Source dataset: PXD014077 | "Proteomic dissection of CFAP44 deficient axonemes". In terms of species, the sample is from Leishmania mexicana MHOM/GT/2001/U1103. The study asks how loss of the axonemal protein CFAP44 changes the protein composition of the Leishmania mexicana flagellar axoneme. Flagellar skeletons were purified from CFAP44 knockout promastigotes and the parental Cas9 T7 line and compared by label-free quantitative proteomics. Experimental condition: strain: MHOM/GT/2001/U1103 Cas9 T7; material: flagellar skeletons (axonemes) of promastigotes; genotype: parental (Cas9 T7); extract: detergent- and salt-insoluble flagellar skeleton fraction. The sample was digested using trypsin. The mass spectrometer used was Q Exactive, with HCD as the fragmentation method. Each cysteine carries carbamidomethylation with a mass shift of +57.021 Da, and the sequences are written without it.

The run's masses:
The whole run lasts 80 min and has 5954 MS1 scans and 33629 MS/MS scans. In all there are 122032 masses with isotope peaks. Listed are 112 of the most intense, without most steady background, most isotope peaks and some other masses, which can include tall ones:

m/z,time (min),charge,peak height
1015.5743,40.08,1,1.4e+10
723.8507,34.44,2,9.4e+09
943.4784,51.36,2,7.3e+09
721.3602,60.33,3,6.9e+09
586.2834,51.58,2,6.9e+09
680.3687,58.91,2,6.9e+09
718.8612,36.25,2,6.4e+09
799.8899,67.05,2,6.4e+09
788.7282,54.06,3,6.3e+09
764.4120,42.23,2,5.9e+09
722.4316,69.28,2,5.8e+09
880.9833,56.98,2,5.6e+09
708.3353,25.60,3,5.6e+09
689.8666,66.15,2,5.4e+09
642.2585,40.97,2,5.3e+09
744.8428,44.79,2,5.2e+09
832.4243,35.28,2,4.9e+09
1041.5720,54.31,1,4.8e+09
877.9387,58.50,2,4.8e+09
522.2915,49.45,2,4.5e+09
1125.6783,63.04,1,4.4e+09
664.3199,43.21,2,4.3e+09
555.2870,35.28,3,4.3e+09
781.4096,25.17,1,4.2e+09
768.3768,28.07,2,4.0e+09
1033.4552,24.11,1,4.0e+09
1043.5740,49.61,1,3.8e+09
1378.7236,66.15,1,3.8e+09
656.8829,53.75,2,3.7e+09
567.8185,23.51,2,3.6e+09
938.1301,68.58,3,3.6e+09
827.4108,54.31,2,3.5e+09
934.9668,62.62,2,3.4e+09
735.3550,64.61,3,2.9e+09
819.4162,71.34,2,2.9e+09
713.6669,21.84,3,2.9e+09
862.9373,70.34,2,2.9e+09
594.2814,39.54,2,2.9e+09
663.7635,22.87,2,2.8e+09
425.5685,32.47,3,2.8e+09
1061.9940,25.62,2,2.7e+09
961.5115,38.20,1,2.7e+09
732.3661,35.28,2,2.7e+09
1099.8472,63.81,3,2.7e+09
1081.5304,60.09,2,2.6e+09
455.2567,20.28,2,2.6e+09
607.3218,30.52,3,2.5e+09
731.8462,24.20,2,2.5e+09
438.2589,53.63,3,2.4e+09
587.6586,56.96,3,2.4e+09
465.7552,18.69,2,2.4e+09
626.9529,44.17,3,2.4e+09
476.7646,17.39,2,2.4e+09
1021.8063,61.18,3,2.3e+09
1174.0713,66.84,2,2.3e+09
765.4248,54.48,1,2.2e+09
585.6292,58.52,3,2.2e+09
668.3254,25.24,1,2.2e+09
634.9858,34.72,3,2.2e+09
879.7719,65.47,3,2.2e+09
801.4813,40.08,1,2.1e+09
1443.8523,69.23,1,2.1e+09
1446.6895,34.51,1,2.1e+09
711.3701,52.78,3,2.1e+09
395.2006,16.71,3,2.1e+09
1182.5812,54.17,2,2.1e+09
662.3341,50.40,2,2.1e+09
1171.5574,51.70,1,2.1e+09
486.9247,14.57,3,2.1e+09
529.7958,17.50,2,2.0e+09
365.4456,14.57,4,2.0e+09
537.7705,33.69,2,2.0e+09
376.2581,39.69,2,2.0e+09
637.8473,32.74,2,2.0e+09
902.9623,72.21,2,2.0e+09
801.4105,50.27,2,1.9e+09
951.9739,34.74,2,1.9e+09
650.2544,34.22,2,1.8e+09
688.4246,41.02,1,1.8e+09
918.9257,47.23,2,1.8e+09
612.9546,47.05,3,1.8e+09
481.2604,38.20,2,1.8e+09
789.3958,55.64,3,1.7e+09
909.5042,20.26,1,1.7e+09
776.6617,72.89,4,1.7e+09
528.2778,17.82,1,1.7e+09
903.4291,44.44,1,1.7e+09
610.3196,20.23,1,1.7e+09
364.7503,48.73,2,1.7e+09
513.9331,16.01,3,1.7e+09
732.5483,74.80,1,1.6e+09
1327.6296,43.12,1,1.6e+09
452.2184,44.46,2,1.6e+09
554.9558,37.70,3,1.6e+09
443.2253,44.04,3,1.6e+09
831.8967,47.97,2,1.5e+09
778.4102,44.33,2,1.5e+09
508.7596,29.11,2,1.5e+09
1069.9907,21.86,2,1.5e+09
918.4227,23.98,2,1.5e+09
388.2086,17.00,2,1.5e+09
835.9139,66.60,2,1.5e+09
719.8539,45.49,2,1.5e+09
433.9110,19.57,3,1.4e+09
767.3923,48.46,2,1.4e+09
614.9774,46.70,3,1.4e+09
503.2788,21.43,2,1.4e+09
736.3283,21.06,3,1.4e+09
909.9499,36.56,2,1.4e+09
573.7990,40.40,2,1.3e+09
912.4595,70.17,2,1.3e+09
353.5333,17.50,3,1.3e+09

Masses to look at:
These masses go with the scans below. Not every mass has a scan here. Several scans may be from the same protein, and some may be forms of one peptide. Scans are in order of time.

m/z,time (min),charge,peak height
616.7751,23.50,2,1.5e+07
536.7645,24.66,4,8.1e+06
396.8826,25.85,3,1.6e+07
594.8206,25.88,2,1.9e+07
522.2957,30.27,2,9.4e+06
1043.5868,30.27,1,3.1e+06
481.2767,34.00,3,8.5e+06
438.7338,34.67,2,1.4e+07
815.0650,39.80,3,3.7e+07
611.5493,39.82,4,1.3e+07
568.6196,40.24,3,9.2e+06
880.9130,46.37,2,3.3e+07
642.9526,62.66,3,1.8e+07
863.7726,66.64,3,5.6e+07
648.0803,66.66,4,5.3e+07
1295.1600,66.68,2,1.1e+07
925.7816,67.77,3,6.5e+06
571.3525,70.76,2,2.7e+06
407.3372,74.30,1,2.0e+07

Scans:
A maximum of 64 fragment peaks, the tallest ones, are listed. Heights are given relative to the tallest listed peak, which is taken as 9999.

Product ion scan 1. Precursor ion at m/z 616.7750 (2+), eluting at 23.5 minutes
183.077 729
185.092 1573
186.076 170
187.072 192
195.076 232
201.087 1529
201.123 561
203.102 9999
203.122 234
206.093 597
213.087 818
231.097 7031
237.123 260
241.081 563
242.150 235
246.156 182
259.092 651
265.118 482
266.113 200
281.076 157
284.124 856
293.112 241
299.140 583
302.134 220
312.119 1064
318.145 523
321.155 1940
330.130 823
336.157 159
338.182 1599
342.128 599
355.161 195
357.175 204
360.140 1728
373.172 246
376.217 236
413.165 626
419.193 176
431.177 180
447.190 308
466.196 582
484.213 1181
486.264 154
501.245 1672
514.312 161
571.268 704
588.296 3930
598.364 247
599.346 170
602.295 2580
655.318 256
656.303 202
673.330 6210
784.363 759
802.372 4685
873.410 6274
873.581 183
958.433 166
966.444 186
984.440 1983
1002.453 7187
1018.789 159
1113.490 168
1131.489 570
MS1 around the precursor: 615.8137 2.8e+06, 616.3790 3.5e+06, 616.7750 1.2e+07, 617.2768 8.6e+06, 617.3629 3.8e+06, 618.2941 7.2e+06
Sequence: EETAQQENQR
Est. probability: 0.30
From: Vesicle-fusing ATPase (LMXM_27_1070, E9AZ09), if the peptide is right
Peaks accounted for:
  873.410 y_7
  259.092 b_2
  360.140 b_3
  431.177 b_4
  784.363 y_6-H2O
  241.081 b_2-H2O
  342.128 b_3-H2O
  413.165 b_4-H2O
  231.097 a_2
  284.124 int. ETA-H2O
  302.134 int. ETA

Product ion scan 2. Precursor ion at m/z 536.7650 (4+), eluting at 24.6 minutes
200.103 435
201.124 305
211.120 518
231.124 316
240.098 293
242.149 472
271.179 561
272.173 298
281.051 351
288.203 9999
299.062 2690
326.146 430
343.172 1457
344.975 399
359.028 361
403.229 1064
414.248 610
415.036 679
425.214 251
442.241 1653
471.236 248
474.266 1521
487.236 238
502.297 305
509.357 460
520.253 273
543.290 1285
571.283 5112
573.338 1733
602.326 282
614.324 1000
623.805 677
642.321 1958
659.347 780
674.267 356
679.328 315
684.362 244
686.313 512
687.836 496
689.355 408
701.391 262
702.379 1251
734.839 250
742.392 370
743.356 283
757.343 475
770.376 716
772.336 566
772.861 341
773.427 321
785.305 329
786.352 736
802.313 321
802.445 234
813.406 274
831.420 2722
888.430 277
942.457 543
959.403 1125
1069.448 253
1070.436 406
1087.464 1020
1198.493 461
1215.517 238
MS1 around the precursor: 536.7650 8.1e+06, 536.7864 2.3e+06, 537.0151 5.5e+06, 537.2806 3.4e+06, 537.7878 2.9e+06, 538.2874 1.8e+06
Sequence: ARDVEAQQSDRDAEVADLR
Est. probability: 0.99
From: Flagellar attachment zone protein 1 conserved domain-containing protein (LMXM_22_1320, E9AVW4)
Peaks accounted for:
  288.203 y_2
  403.229 y_3
  474.266 y_4
  573.338 y_5
  702.379 y_6
  623.805 y_11 2+
  687.836 y_12 2+
  343.172 b_3
  442.241 b_4
  571.283 b_5
  642.321 b_6
  770.376 b_7
  686.313 b_12 2+
  786.352 b_14 2+
  271.179 y_2-NH3
  684.362 y_6-H2O
  679.328 y_12-NH3 2+
  743.356 y_13-NH3 2+
  211.120 b_2-NH3
  326.146 b_3-NH3
  425.214 b_4-NH3
  414.248 a_4
  543.290 a_5
  614.324 a_6
  200.103 int. AQ

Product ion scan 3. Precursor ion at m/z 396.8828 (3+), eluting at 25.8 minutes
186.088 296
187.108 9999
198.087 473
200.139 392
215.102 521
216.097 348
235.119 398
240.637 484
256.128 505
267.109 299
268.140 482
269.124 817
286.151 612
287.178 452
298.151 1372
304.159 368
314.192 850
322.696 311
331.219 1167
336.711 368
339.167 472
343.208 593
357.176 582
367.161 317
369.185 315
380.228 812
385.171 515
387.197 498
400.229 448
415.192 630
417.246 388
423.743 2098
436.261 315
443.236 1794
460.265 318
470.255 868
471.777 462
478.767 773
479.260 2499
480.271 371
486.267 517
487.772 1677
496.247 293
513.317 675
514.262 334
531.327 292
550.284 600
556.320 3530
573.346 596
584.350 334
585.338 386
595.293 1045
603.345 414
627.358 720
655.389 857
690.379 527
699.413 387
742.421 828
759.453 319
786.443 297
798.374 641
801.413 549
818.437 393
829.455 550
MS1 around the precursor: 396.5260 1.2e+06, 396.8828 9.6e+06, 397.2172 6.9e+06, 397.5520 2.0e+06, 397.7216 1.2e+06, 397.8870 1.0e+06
Sequence: DVQSSVLERR
Est. probability: 0.99
From: Flagellar attachment zone protein 1 conserved domain-containing protein (LMXM_22_1320, E9AVW4)
Peaks accounted for:
  331.219 y_2
  460.265 y_3
  573.346 y_4
  287.178 y_4 2+
  336.711 y_5 2+
  759.453 y_6
  380.228 y_6 2+
  423.743 y_7 2+
  487.772 y_8 2+
  215.102 b_2
  314.192 y_2-NH3
  443.236 y_3-NH3
  556.320 y_4-NH3
  655.389 y_5-NH3
  742.421 y_6-NH3
  829.455 y_7-NH3
  478.767 y_8-H2O 2+
  479.260 y_8-NH3 2+
  187.108 a_2
  198.087 int. QS-H2O
  216.097 int. QS
  268.140 int. ER-H2O
  286.151 int. ER

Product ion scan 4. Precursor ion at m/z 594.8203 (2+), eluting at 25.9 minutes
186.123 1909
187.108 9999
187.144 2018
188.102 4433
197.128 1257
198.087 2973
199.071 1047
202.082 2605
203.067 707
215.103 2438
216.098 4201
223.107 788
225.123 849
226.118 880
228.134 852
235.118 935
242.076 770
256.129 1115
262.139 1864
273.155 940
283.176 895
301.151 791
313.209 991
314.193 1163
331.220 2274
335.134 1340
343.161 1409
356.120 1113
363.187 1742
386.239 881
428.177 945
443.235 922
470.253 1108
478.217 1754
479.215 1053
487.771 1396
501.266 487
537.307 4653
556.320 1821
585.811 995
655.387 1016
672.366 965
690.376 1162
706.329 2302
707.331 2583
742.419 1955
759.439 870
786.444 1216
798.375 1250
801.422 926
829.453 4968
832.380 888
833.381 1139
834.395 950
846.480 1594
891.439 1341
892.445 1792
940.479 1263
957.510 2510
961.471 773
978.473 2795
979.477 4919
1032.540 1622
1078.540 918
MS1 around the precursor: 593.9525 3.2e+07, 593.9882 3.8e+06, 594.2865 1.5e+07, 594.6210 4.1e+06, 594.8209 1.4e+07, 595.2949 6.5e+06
The same neutral mass as scan 3, at another charge and at about the same time. Shared peaks include scan 3's b_2, y_2, y_6 and y_8 2+.
Sequence: DVQSSVLERR
Est. probability: 0.99
From: Flagellar attachment zone protein 1 conserved domain-containing protein (LMXM_22_1320, E9AVW4)
Peaks accounted for:
  331.220 y_2
  759.439 y_6
  846.480 y_7
  487.771 y_8 2+
  537.307 y_9 2+
  215.103 b_2
  343.161 b_3
  313.209 y_2-H2O
  314.193 y_2-NH3
  443.235 y_3-NH3
  556.320 y_4-NH3
  655.387 y_5-NH3
  742.419 y_6-NH3
  829.453 y_7-NH3
  957.510 y_8-NH3
  187.108 a_2
  585.811 precursor-H2O 2+
Further peaks fit a co-eluting peptide: NTLGDSNVSGKLDDTDK, charge 3, m/z 593.62; its peaks: b_2 216.098, y_2 262.139, y_3 363.187, y_4 478.217, y_6 706.329, y_8 891.439, y_9 978.473

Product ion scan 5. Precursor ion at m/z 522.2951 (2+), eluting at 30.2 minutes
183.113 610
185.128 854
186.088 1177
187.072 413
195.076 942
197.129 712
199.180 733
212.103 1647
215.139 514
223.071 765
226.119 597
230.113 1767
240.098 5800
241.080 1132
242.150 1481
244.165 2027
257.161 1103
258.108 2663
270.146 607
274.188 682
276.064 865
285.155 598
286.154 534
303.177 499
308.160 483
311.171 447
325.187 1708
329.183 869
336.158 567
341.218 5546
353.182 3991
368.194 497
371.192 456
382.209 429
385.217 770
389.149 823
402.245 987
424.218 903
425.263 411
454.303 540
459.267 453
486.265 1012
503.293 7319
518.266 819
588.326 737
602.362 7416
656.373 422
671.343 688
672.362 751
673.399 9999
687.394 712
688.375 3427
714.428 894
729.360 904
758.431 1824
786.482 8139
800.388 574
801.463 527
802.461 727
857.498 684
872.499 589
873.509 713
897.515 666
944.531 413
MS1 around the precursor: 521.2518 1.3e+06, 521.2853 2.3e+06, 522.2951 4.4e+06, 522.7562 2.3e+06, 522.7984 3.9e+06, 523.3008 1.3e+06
Sequence: EQLAVTQVR
Est. probability: 0.99
From: Flagellar attachment zone protein 1 conserved domain-containing protein (LMXM_22_1320, E9AVW4)
Peaks accounted for:
  274.188 y_2
  402.245 y_3
  503.293 y_4
  602.362 y_5
  673.399 y_6
  786.482 y_7
  258.108 b_2
  371.192 b_3
  257.161 y_2-NH3
  385.217 y_3-NH3
  486.265 y_4-NH3
  656.373 y_6-NH3
  897.515 y_8-NH3
  240.098 b_2-H2O
  241.080 b_2-NH3
  353.182 b_3-H2O
  424.218 b_4-H2O
  230.113 a_2
  185.128 int. LA
  242.150 int. QL
  311.171 int. VTQ-H2O
  329.183 int. VTQ
Further peaks fit a co-eluting peptide: NAVAVYHLR, charge 2, m/z 521.79; its peaks: b_2 186.088, b_3 285.155, y_3 425.263, y_4 588.326, y_5 687.394, y_6 758.431, y_7 857.498

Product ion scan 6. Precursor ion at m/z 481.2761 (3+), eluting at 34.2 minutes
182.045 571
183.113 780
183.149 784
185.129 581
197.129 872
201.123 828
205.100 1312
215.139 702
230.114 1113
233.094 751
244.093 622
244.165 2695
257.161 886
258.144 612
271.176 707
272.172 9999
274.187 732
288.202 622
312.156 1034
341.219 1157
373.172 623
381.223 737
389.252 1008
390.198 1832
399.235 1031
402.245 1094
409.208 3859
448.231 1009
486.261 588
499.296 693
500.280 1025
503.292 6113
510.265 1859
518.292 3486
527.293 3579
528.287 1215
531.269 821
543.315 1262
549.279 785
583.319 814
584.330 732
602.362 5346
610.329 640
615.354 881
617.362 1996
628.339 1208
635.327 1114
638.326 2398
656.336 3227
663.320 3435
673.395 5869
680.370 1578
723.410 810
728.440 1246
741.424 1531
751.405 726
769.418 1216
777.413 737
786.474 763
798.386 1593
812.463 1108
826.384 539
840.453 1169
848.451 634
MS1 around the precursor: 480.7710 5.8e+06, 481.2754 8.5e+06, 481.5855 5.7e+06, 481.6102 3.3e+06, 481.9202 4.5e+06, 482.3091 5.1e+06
Relative to scan 5, the neutral mass is about 398.23 Da heavier. Shared peaks include scan 5's y_2, y_3, y_4, y_5, y_6 and y_7. Moved by the same mass: that scan's b_2 to 656.336 (b_5 here), b_3 to 769.418 (b_6 here).
Sequence: ELREQLAVTQVR
Est. probability: 0.99
From: Flagellar attachment zone protein 1 conserved domain-containing protein (LMXM_22_1320, E9AVW4)
Peaks accounted for:
  274.187 y_2
  402.245 y_3
  503.292 y_4
  602.362 y_5
  673.395 y_6
  786.474 y_7
  399.235 b_3
  656.336 b_5
  769.418 b_6
  840.453 b_7
  257.161 y_2-NH3
  486.261 y_4-NH3
  381.223 b_3-H2O
  510.265 b_4-H2O
  638.326 b_5-H2O
  751.405 b_6-H2O
  215.139 a_2
  628.339 a_5
  741.424 a_6
  812.463 a_7
  527.293 int. LREQ
Further peaks fit a co-eluting peptide: RAYGTNYVETLR, charge 3, m/z 481.58; its peaks: y_2 288.202, y_3 389.252, b_4 448.231, y_4 518.292, b_5 549.279, y_5 617.362, b_6 663.320, b_7 826.384

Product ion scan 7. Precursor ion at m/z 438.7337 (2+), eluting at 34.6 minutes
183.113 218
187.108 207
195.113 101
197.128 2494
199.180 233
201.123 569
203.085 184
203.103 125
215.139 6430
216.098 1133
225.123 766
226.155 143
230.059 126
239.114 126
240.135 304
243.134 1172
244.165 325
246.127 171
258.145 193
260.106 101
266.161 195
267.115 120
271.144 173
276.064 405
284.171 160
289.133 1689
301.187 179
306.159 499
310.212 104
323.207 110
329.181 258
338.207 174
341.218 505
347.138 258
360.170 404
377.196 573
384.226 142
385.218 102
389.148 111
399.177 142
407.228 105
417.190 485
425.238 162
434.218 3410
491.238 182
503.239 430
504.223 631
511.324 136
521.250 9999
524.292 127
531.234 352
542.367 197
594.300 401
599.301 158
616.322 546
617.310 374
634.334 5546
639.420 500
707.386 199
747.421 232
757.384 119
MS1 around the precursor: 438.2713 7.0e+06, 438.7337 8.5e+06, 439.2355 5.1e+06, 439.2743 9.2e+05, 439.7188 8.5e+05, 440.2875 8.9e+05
Sequence: ELLSGAMR
Est. probability: 0.99
From: Flagellar attachment zone protein 1 conserved domain-containing protein (LMXM_22_1320, E9AVW4)
Peaks accounted for:
  306.159 y_2
  377.196 y_3
  434.218 y_4
  521.250 y_5
  634.334 y_6
  747.421 y_7
  243.134 b_2
  289.133 y_2-NH3
  360.170 y_3-NH3
  417.190 y_4-NH3
  503.239 y_5-H2O
  504.223 y_5-NH3
  616.322 y_6-H2O
  617.310 y_6-NH3
  225.123 b_2-H2O
  338.207 b_3-H2O
  425.238 b_4-H2O
  215.139 a_2
  183.113 int. LS-H2O
  201.123 int. LS
  203.085 int. AM
  216.098 int. SGA
  240.135 int. LSG-H2O
  258.145 int. LSG
  260.106 int. GAM
  329.181 int. LSGA
  347.138 int. SGAM

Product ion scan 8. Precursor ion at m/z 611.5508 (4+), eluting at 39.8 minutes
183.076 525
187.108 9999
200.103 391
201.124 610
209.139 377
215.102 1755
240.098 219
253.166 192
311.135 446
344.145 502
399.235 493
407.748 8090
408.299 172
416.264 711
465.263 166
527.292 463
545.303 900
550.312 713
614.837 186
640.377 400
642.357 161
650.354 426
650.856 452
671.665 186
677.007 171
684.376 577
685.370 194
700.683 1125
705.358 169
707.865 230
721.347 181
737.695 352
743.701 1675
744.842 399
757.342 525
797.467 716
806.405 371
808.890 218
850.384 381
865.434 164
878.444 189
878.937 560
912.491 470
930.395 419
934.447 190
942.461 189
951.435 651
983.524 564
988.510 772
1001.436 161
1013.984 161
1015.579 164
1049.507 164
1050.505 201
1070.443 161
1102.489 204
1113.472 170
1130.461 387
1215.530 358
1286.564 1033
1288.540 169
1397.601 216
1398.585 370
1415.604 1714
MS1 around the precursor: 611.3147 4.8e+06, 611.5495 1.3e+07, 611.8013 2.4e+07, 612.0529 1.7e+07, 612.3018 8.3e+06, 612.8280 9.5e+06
Sequence: DVEAQQSDRDAEVADLREQLR
Est. probability: 0.99
From: Flagellar attachment zone protein 1 conserved domain-containing protein (LMXM_22_1320, E9AVW4)
Peaks accounted for:
  416.264 y_3
  545.303 y_4
  407.748 y_6 2+
  465.263 y_7 2+
  550.312 y_9 2+
  614.837 y_10 2+
  650.354 y_11 2+
  707.865 y_12 2+
  677.007 y_17 3+
  700.683 y_18 3+
  743.701 y_19 3+
  215.102 b_2
  344.145 b_3
  1215.530 b_11
  399.235 y_3-NH3
  527.292 y_4-H2O
  684.376 y_5-NH3
  797.467 y_6-NH3
  912.491 y_7-NH3
  983.524 y_8-NH3
  878.444 y_15-NH3 2+
  942.461 y_16-NH3 2+
  187.108 a_2
  200.103 int. AQ
  650.856 y_11 2+ iso1

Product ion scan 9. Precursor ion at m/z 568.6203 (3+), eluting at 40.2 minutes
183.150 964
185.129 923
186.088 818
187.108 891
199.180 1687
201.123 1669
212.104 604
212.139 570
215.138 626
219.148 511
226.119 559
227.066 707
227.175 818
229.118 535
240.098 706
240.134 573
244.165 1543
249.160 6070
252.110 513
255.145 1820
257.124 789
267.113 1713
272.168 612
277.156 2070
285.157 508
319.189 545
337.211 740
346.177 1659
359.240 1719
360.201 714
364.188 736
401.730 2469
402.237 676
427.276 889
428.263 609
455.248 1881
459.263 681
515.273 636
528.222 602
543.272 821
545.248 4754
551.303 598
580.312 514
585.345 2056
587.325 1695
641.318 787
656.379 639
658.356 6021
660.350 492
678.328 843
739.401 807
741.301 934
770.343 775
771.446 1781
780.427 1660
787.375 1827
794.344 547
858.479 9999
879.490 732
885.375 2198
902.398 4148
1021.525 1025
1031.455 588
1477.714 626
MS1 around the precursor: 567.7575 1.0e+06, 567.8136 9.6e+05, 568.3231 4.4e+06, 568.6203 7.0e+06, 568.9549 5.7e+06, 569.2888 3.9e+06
Sequence: RLCDLEDEASALRR
Est. probability: 0.90
From: Flagellar attachment zone protein 1 conserved domain-containing protein (LMXM_22_1320, E9AVW4)
Peaks accounted for:
  337.211 y_6 2+
  401.730 y_7 2+
  580.312 y_10 2+
  545.248 b_4
  787.375 b_6
  902.398 b_7
  1031.455 b_8
  427.276 y_3-NH3
  585.345 y_5-NH3
  656.379 y_6-NH3
  528.222 b_4-NH3
  641.318 b_5-NH3
  770.343 b_6-NH3
  885.375 b_7-NH3
  678.328 b_12-H2O 2+
  428.263 int. SALR

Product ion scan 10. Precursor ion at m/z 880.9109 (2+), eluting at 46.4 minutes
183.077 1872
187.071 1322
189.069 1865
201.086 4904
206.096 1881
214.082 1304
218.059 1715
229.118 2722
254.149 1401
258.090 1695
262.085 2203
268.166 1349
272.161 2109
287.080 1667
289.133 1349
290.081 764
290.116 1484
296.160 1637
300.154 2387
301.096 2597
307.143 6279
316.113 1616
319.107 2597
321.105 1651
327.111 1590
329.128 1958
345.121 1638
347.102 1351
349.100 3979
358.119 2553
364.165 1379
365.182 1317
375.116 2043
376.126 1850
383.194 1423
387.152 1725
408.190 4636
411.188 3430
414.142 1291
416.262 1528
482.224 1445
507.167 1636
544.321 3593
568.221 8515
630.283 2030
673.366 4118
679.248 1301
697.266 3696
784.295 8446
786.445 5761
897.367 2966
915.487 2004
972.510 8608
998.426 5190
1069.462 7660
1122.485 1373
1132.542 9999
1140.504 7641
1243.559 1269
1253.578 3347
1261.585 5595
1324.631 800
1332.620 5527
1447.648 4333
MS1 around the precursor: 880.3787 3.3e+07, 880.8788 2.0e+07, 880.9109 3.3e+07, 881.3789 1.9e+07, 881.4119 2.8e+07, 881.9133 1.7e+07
Sequence: EALDAECGELEQQLR
Est. probability: 0.99
From: Flagellar attachment zone protein 1 conserved domain-containing protein (LMXM_22_1320, E9AVW4)
Peaks accounted for:
  416.262 y_3
  544.321 y_4
  673.366 y_5
  786.445 y_6
  915.487 y_7
  972.510 y_8
  1132.542 y_9
  1261.585 y_10
  1332.620 y_11
  1447.648 y_12
  201.086 b_2
  183.077 b_2-H2O
  296.160 b_3-H2O
  411.188 b_4-H2O
  482.224 b_5-H2O
  300.154 int. ALD
  316.113 int. DAE
  347.102 int. ECG
Further peaks fit a co-eluting peptide: MGCSALAATLSECTCK, charge 2, m/z 880.38; its peaks: b_2 189.069, y_2 307.143, b_3 349.100, y_3 408.190, b_5 507.167, y_4 568.221, y_5 697.266, y_6 784.295, y_8 998.426, y_9 1069.462, y_10 1140.504, y_11 1253.578, y_12 1324.631

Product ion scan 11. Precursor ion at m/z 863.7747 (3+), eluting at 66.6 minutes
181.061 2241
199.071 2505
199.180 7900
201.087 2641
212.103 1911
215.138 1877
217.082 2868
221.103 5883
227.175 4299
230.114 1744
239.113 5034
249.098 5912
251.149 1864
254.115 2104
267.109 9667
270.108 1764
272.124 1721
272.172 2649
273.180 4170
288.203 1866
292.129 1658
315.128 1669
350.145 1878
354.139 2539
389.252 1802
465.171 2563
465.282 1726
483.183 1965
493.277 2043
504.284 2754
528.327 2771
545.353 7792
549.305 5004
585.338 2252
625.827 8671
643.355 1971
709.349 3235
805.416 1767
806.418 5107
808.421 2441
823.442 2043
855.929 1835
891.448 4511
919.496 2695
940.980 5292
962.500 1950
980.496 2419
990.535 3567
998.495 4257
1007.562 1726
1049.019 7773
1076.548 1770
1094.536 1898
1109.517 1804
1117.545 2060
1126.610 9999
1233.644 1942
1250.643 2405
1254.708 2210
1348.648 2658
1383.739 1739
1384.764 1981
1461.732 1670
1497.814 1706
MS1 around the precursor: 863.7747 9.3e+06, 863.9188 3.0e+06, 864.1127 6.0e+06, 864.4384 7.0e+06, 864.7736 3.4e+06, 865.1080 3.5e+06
Sequence: EAAASSEICTALEKPVEEAALEIR with an M+2 precursor
Est. probability: 0.85
From: Flagellar attachment zone protein 1 conserved domain-containing protein (LMXM_22_1320, E9AVW4)
Peaks accounted for:
  288.203 y_2
  1126.610 y_10
  1254.708 y_11
  1383.739 y_12
  201.087 b_2
  272.124 b_3
  254.115 b_3-H2O

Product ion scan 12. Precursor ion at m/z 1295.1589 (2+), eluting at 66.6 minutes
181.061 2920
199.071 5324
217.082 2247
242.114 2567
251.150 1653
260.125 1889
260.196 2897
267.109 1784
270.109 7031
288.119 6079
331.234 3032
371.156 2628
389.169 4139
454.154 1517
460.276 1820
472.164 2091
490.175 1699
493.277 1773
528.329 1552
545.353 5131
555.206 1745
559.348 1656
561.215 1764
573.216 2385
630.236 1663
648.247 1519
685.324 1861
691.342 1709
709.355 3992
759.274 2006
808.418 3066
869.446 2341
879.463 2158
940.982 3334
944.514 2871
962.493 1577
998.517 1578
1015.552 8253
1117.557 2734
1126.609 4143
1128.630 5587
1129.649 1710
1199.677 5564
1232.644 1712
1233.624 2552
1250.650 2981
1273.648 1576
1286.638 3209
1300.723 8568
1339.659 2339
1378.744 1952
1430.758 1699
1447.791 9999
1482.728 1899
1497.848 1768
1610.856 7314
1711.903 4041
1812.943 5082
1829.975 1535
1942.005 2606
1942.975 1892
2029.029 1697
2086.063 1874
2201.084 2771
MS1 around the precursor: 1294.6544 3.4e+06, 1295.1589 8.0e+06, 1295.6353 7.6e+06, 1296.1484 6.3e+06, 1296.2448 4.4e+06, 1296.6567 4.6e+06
Sequence: EAAASSEICTALEKPVEEAALEIR with an M+2 precursor
Est. probability: 0.60
Other contenders: PHATSPSPVEASLRTSTAAERFFK with an M+2 precursor (0.05)
The evidence is split between these peptides.
From: Flagellar attachment zone protein 1 conserved domain-containing protein (LMXM_22_1320, E9AVW4), if the peptide is right
Peaks accounted for under the best match:
  1126.609 y_10
  1942.005 y_17

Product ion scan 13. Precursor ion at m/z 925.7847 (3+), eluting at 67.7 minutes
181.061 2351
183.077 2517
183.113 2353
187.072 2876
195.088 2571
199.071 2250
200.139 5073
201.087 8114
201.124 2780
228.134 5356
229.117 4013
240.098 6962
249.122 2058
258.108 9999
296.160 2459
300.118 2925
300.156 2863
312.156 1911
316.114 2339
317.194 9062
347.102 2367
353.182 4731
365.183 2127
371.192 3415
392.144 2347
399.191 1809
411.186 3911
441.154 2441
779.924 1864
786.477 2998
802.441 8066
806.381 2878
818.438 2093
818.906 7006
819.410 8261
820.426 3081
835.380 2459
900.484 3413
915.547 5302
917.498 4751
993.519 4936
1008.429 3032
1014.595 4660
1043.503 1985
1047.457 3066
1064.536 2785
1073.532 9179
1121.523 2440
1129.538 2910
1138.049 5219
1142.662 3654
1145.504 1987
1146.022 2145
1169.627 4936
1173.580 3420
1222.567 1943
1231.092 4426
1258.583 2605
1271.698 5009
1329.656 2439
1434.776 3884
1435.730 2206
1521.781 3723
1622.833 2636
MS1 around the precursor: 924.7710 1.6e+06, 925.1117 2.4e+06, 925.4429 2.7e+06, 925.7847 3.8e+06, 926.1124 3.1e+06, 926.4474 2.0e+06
Sequence: EALDAECGELEQQLRDVQSSVLER with an M+1 precursor
Est. probability: 0.90
From: Flagellar attachment zone protein 1 conserved domain-containing protein (LMXM_22_1320, E9AVW4)
Peaks accounted for:
  818.438 y_7
  917.498 y_8
  900.484 y_15 2+
  993.519 y_17 2+
  1073.532 y_18 2+
  1138.049 y_19 2+
  1173.580 y_20 2+
  1231.092 y_21 2+
  201.087 b_2
  1064.536 y_18-H2O 2+
  1129.538 y_19-NH3 2+
  1222.567 y_21-NH3 2+
  183.077 b_2-H2O
  296.160 b_3-H2O
  411.186 b_4-H2O
  300.156 int. ALD
  316.114 int. DAE
  347.102 int. ECG
  353.182 int. LEQ-H2O
  371.192 int. LEQ

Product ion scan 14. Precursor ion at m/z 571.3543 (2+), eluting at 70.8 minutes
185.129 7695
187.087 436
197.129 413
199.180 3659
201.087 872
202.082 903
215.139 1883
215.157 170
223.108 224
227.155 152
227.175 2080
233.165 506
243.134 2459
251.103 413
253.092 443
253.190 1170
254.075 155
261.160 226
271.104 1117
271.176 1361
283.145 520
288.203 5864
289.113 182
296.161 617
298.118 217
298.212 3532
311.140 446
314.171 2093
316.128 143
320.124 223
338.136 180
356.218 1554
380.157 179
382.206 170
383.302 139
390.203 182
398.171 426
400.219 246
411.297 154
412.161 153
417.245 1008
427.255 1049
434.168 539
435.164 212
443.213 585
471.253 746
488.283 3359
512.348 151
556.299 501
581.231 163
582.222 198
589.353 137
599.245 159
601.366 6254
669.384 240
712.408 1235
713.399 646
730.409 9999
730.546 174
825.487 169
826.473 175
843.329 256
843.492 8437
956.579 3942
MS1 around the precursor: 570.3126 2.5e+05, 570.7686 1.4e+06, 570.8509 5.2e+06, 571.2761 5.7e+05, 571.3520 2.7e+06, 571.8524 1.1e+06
Sequence: ALLLEIAELR with an M+1 precursor
Est. probability: 0.99
From: Flagellar attachment zone protein 1 conserved domain-containing protein (LMXM_22_1320, E9AVW4)
Peaks accounted for:
  288.203 y_2
  417.245 y_3
  488.283 y_4
  601.366 y_5
  730.409 y_6
  843.492 y_7
  956.579 y_8
  185.129 b_2
  298.212 b_3
  411.297 b_4
  271.176 y_2-NH3
  400.219 y_3-NH3
  471.253 y_4-NH3
  825.487 y_7-H2O
  826.473 y_7-NH3
  383.302 a_4
  199.180 int. LL-CO
  201.087 int. AE
  215.139 int. LE-CO
  227.175 int. LL
  243.134 int. LE
  296.161 int. EIA-H2O
  314.171 int. EIA
  356.218 int. LLE
  427.255 int. LEIA
  443.213 int. EIAE

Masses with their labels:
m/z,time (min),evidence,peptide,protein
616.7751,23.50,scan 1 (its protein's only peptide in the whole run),EETAQQENQR (only a guess),"Vesicle-fusing ATPase (E9AZ09), if the peptide is right (rests on one peptide)"
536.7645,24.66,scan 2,ARDVEAQQSDRDAEVADLR,Flagellar attachment zone protein 1 conserved domain-containing protein (E9AVW4)
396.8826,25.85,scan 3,DVQSSVLERR,Flagellar attachment zone protein 1 conserved domain-containing protein (E9AVW4)
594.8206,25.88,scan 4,DVQSSVLERR,Flagellar attachment zone protein 1 conserved domain-containing protein (E9AVW4)
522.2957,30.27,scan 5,EQLAVTQVR,Flagellar attachment zone protein 1 conserved domain-containing protein (E9AVW4)
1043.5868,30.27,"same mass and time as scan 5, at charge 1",EQLAVTQVR,Flagellar attachment zone protein 1 conserved domain-containing protein (E9AVW4)
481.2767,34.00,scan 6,ELREQLAVTQVR,Flagellar attachment zone protein 1 conserved domain-containing protein (E9AVW4)
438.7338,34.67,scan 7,ELLSGAMR,Flagellar attachment zone protein 1 conserved domain-containing protein (E9AVW4)
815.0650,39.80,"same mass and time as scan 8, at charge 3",DVEAQQSDRDAEVADLREQLR,Flagellar attachment zone protein 1 conserved domain-containing protein (E9AVW4)
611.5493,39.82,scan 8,DVEAQQSDRDAEVADLREQLR,Flagellar attachment zone protein 1 conserved domain-containing protein (E9AVW4)
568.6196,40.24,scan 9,RLCDLEDEASALRR,Flagellar attachment zone protein 1 conserved domain-containing protein (E9AVW4)
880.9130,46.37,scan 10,EALDAECGELEQQLR,Flagellar attachment zone protein 1 conserved domain-containing protein (E9AVW4)
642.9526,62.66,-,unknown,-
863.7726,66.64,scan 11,EAAASSEICTALEKPVEEAALEIR with an M+2 precursor,Flagellar attachment zone protein 1 conserved domain-containing protein (E9AVW4)
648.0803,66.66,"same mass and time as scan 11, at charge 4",EAAASSEICTALEKPVEEAALEIR with an M+2 precursor,Flagellar attachment zone protein 1 conserved domain-containing protein (E9AVW4)
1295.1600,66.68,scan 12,EAAASSEICTALEKPVEEAALEIR with an M+2 precursor (uncertain),"Flagellar attachment zone protein 1 conserved domain-containing protein (E9AVW4), if the peptide is right"
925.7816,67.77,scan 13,EALDAECGELEQQLRDVQSSVLER with an M+1 precursor,Flagellar attachment zone protein 1 conserved domain-containing protein (E9AVW4)
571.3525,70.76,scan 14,ALLLEIAELR with an M+1 precursor,Flagellar attachment zone protein 1 conserved domain-containing protein (E9AVW4)
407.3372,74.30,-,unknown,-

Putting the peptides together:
- Scans 2, 3, 4, 5, 6, 7, 8, 9, 10, 11, 13 and 14: 11 peptides of Flagellar attachment zone protein 1 conserved domain-containing protein (LMXM_22_1320, E9AVW4). These scans cover residues 1250-1257, 1282-1293, 1295-1319, 1514-1536, 2279-2302, 3596-3609 and 3889-3898 of its 3925 residues. Scan 12 may belong here too.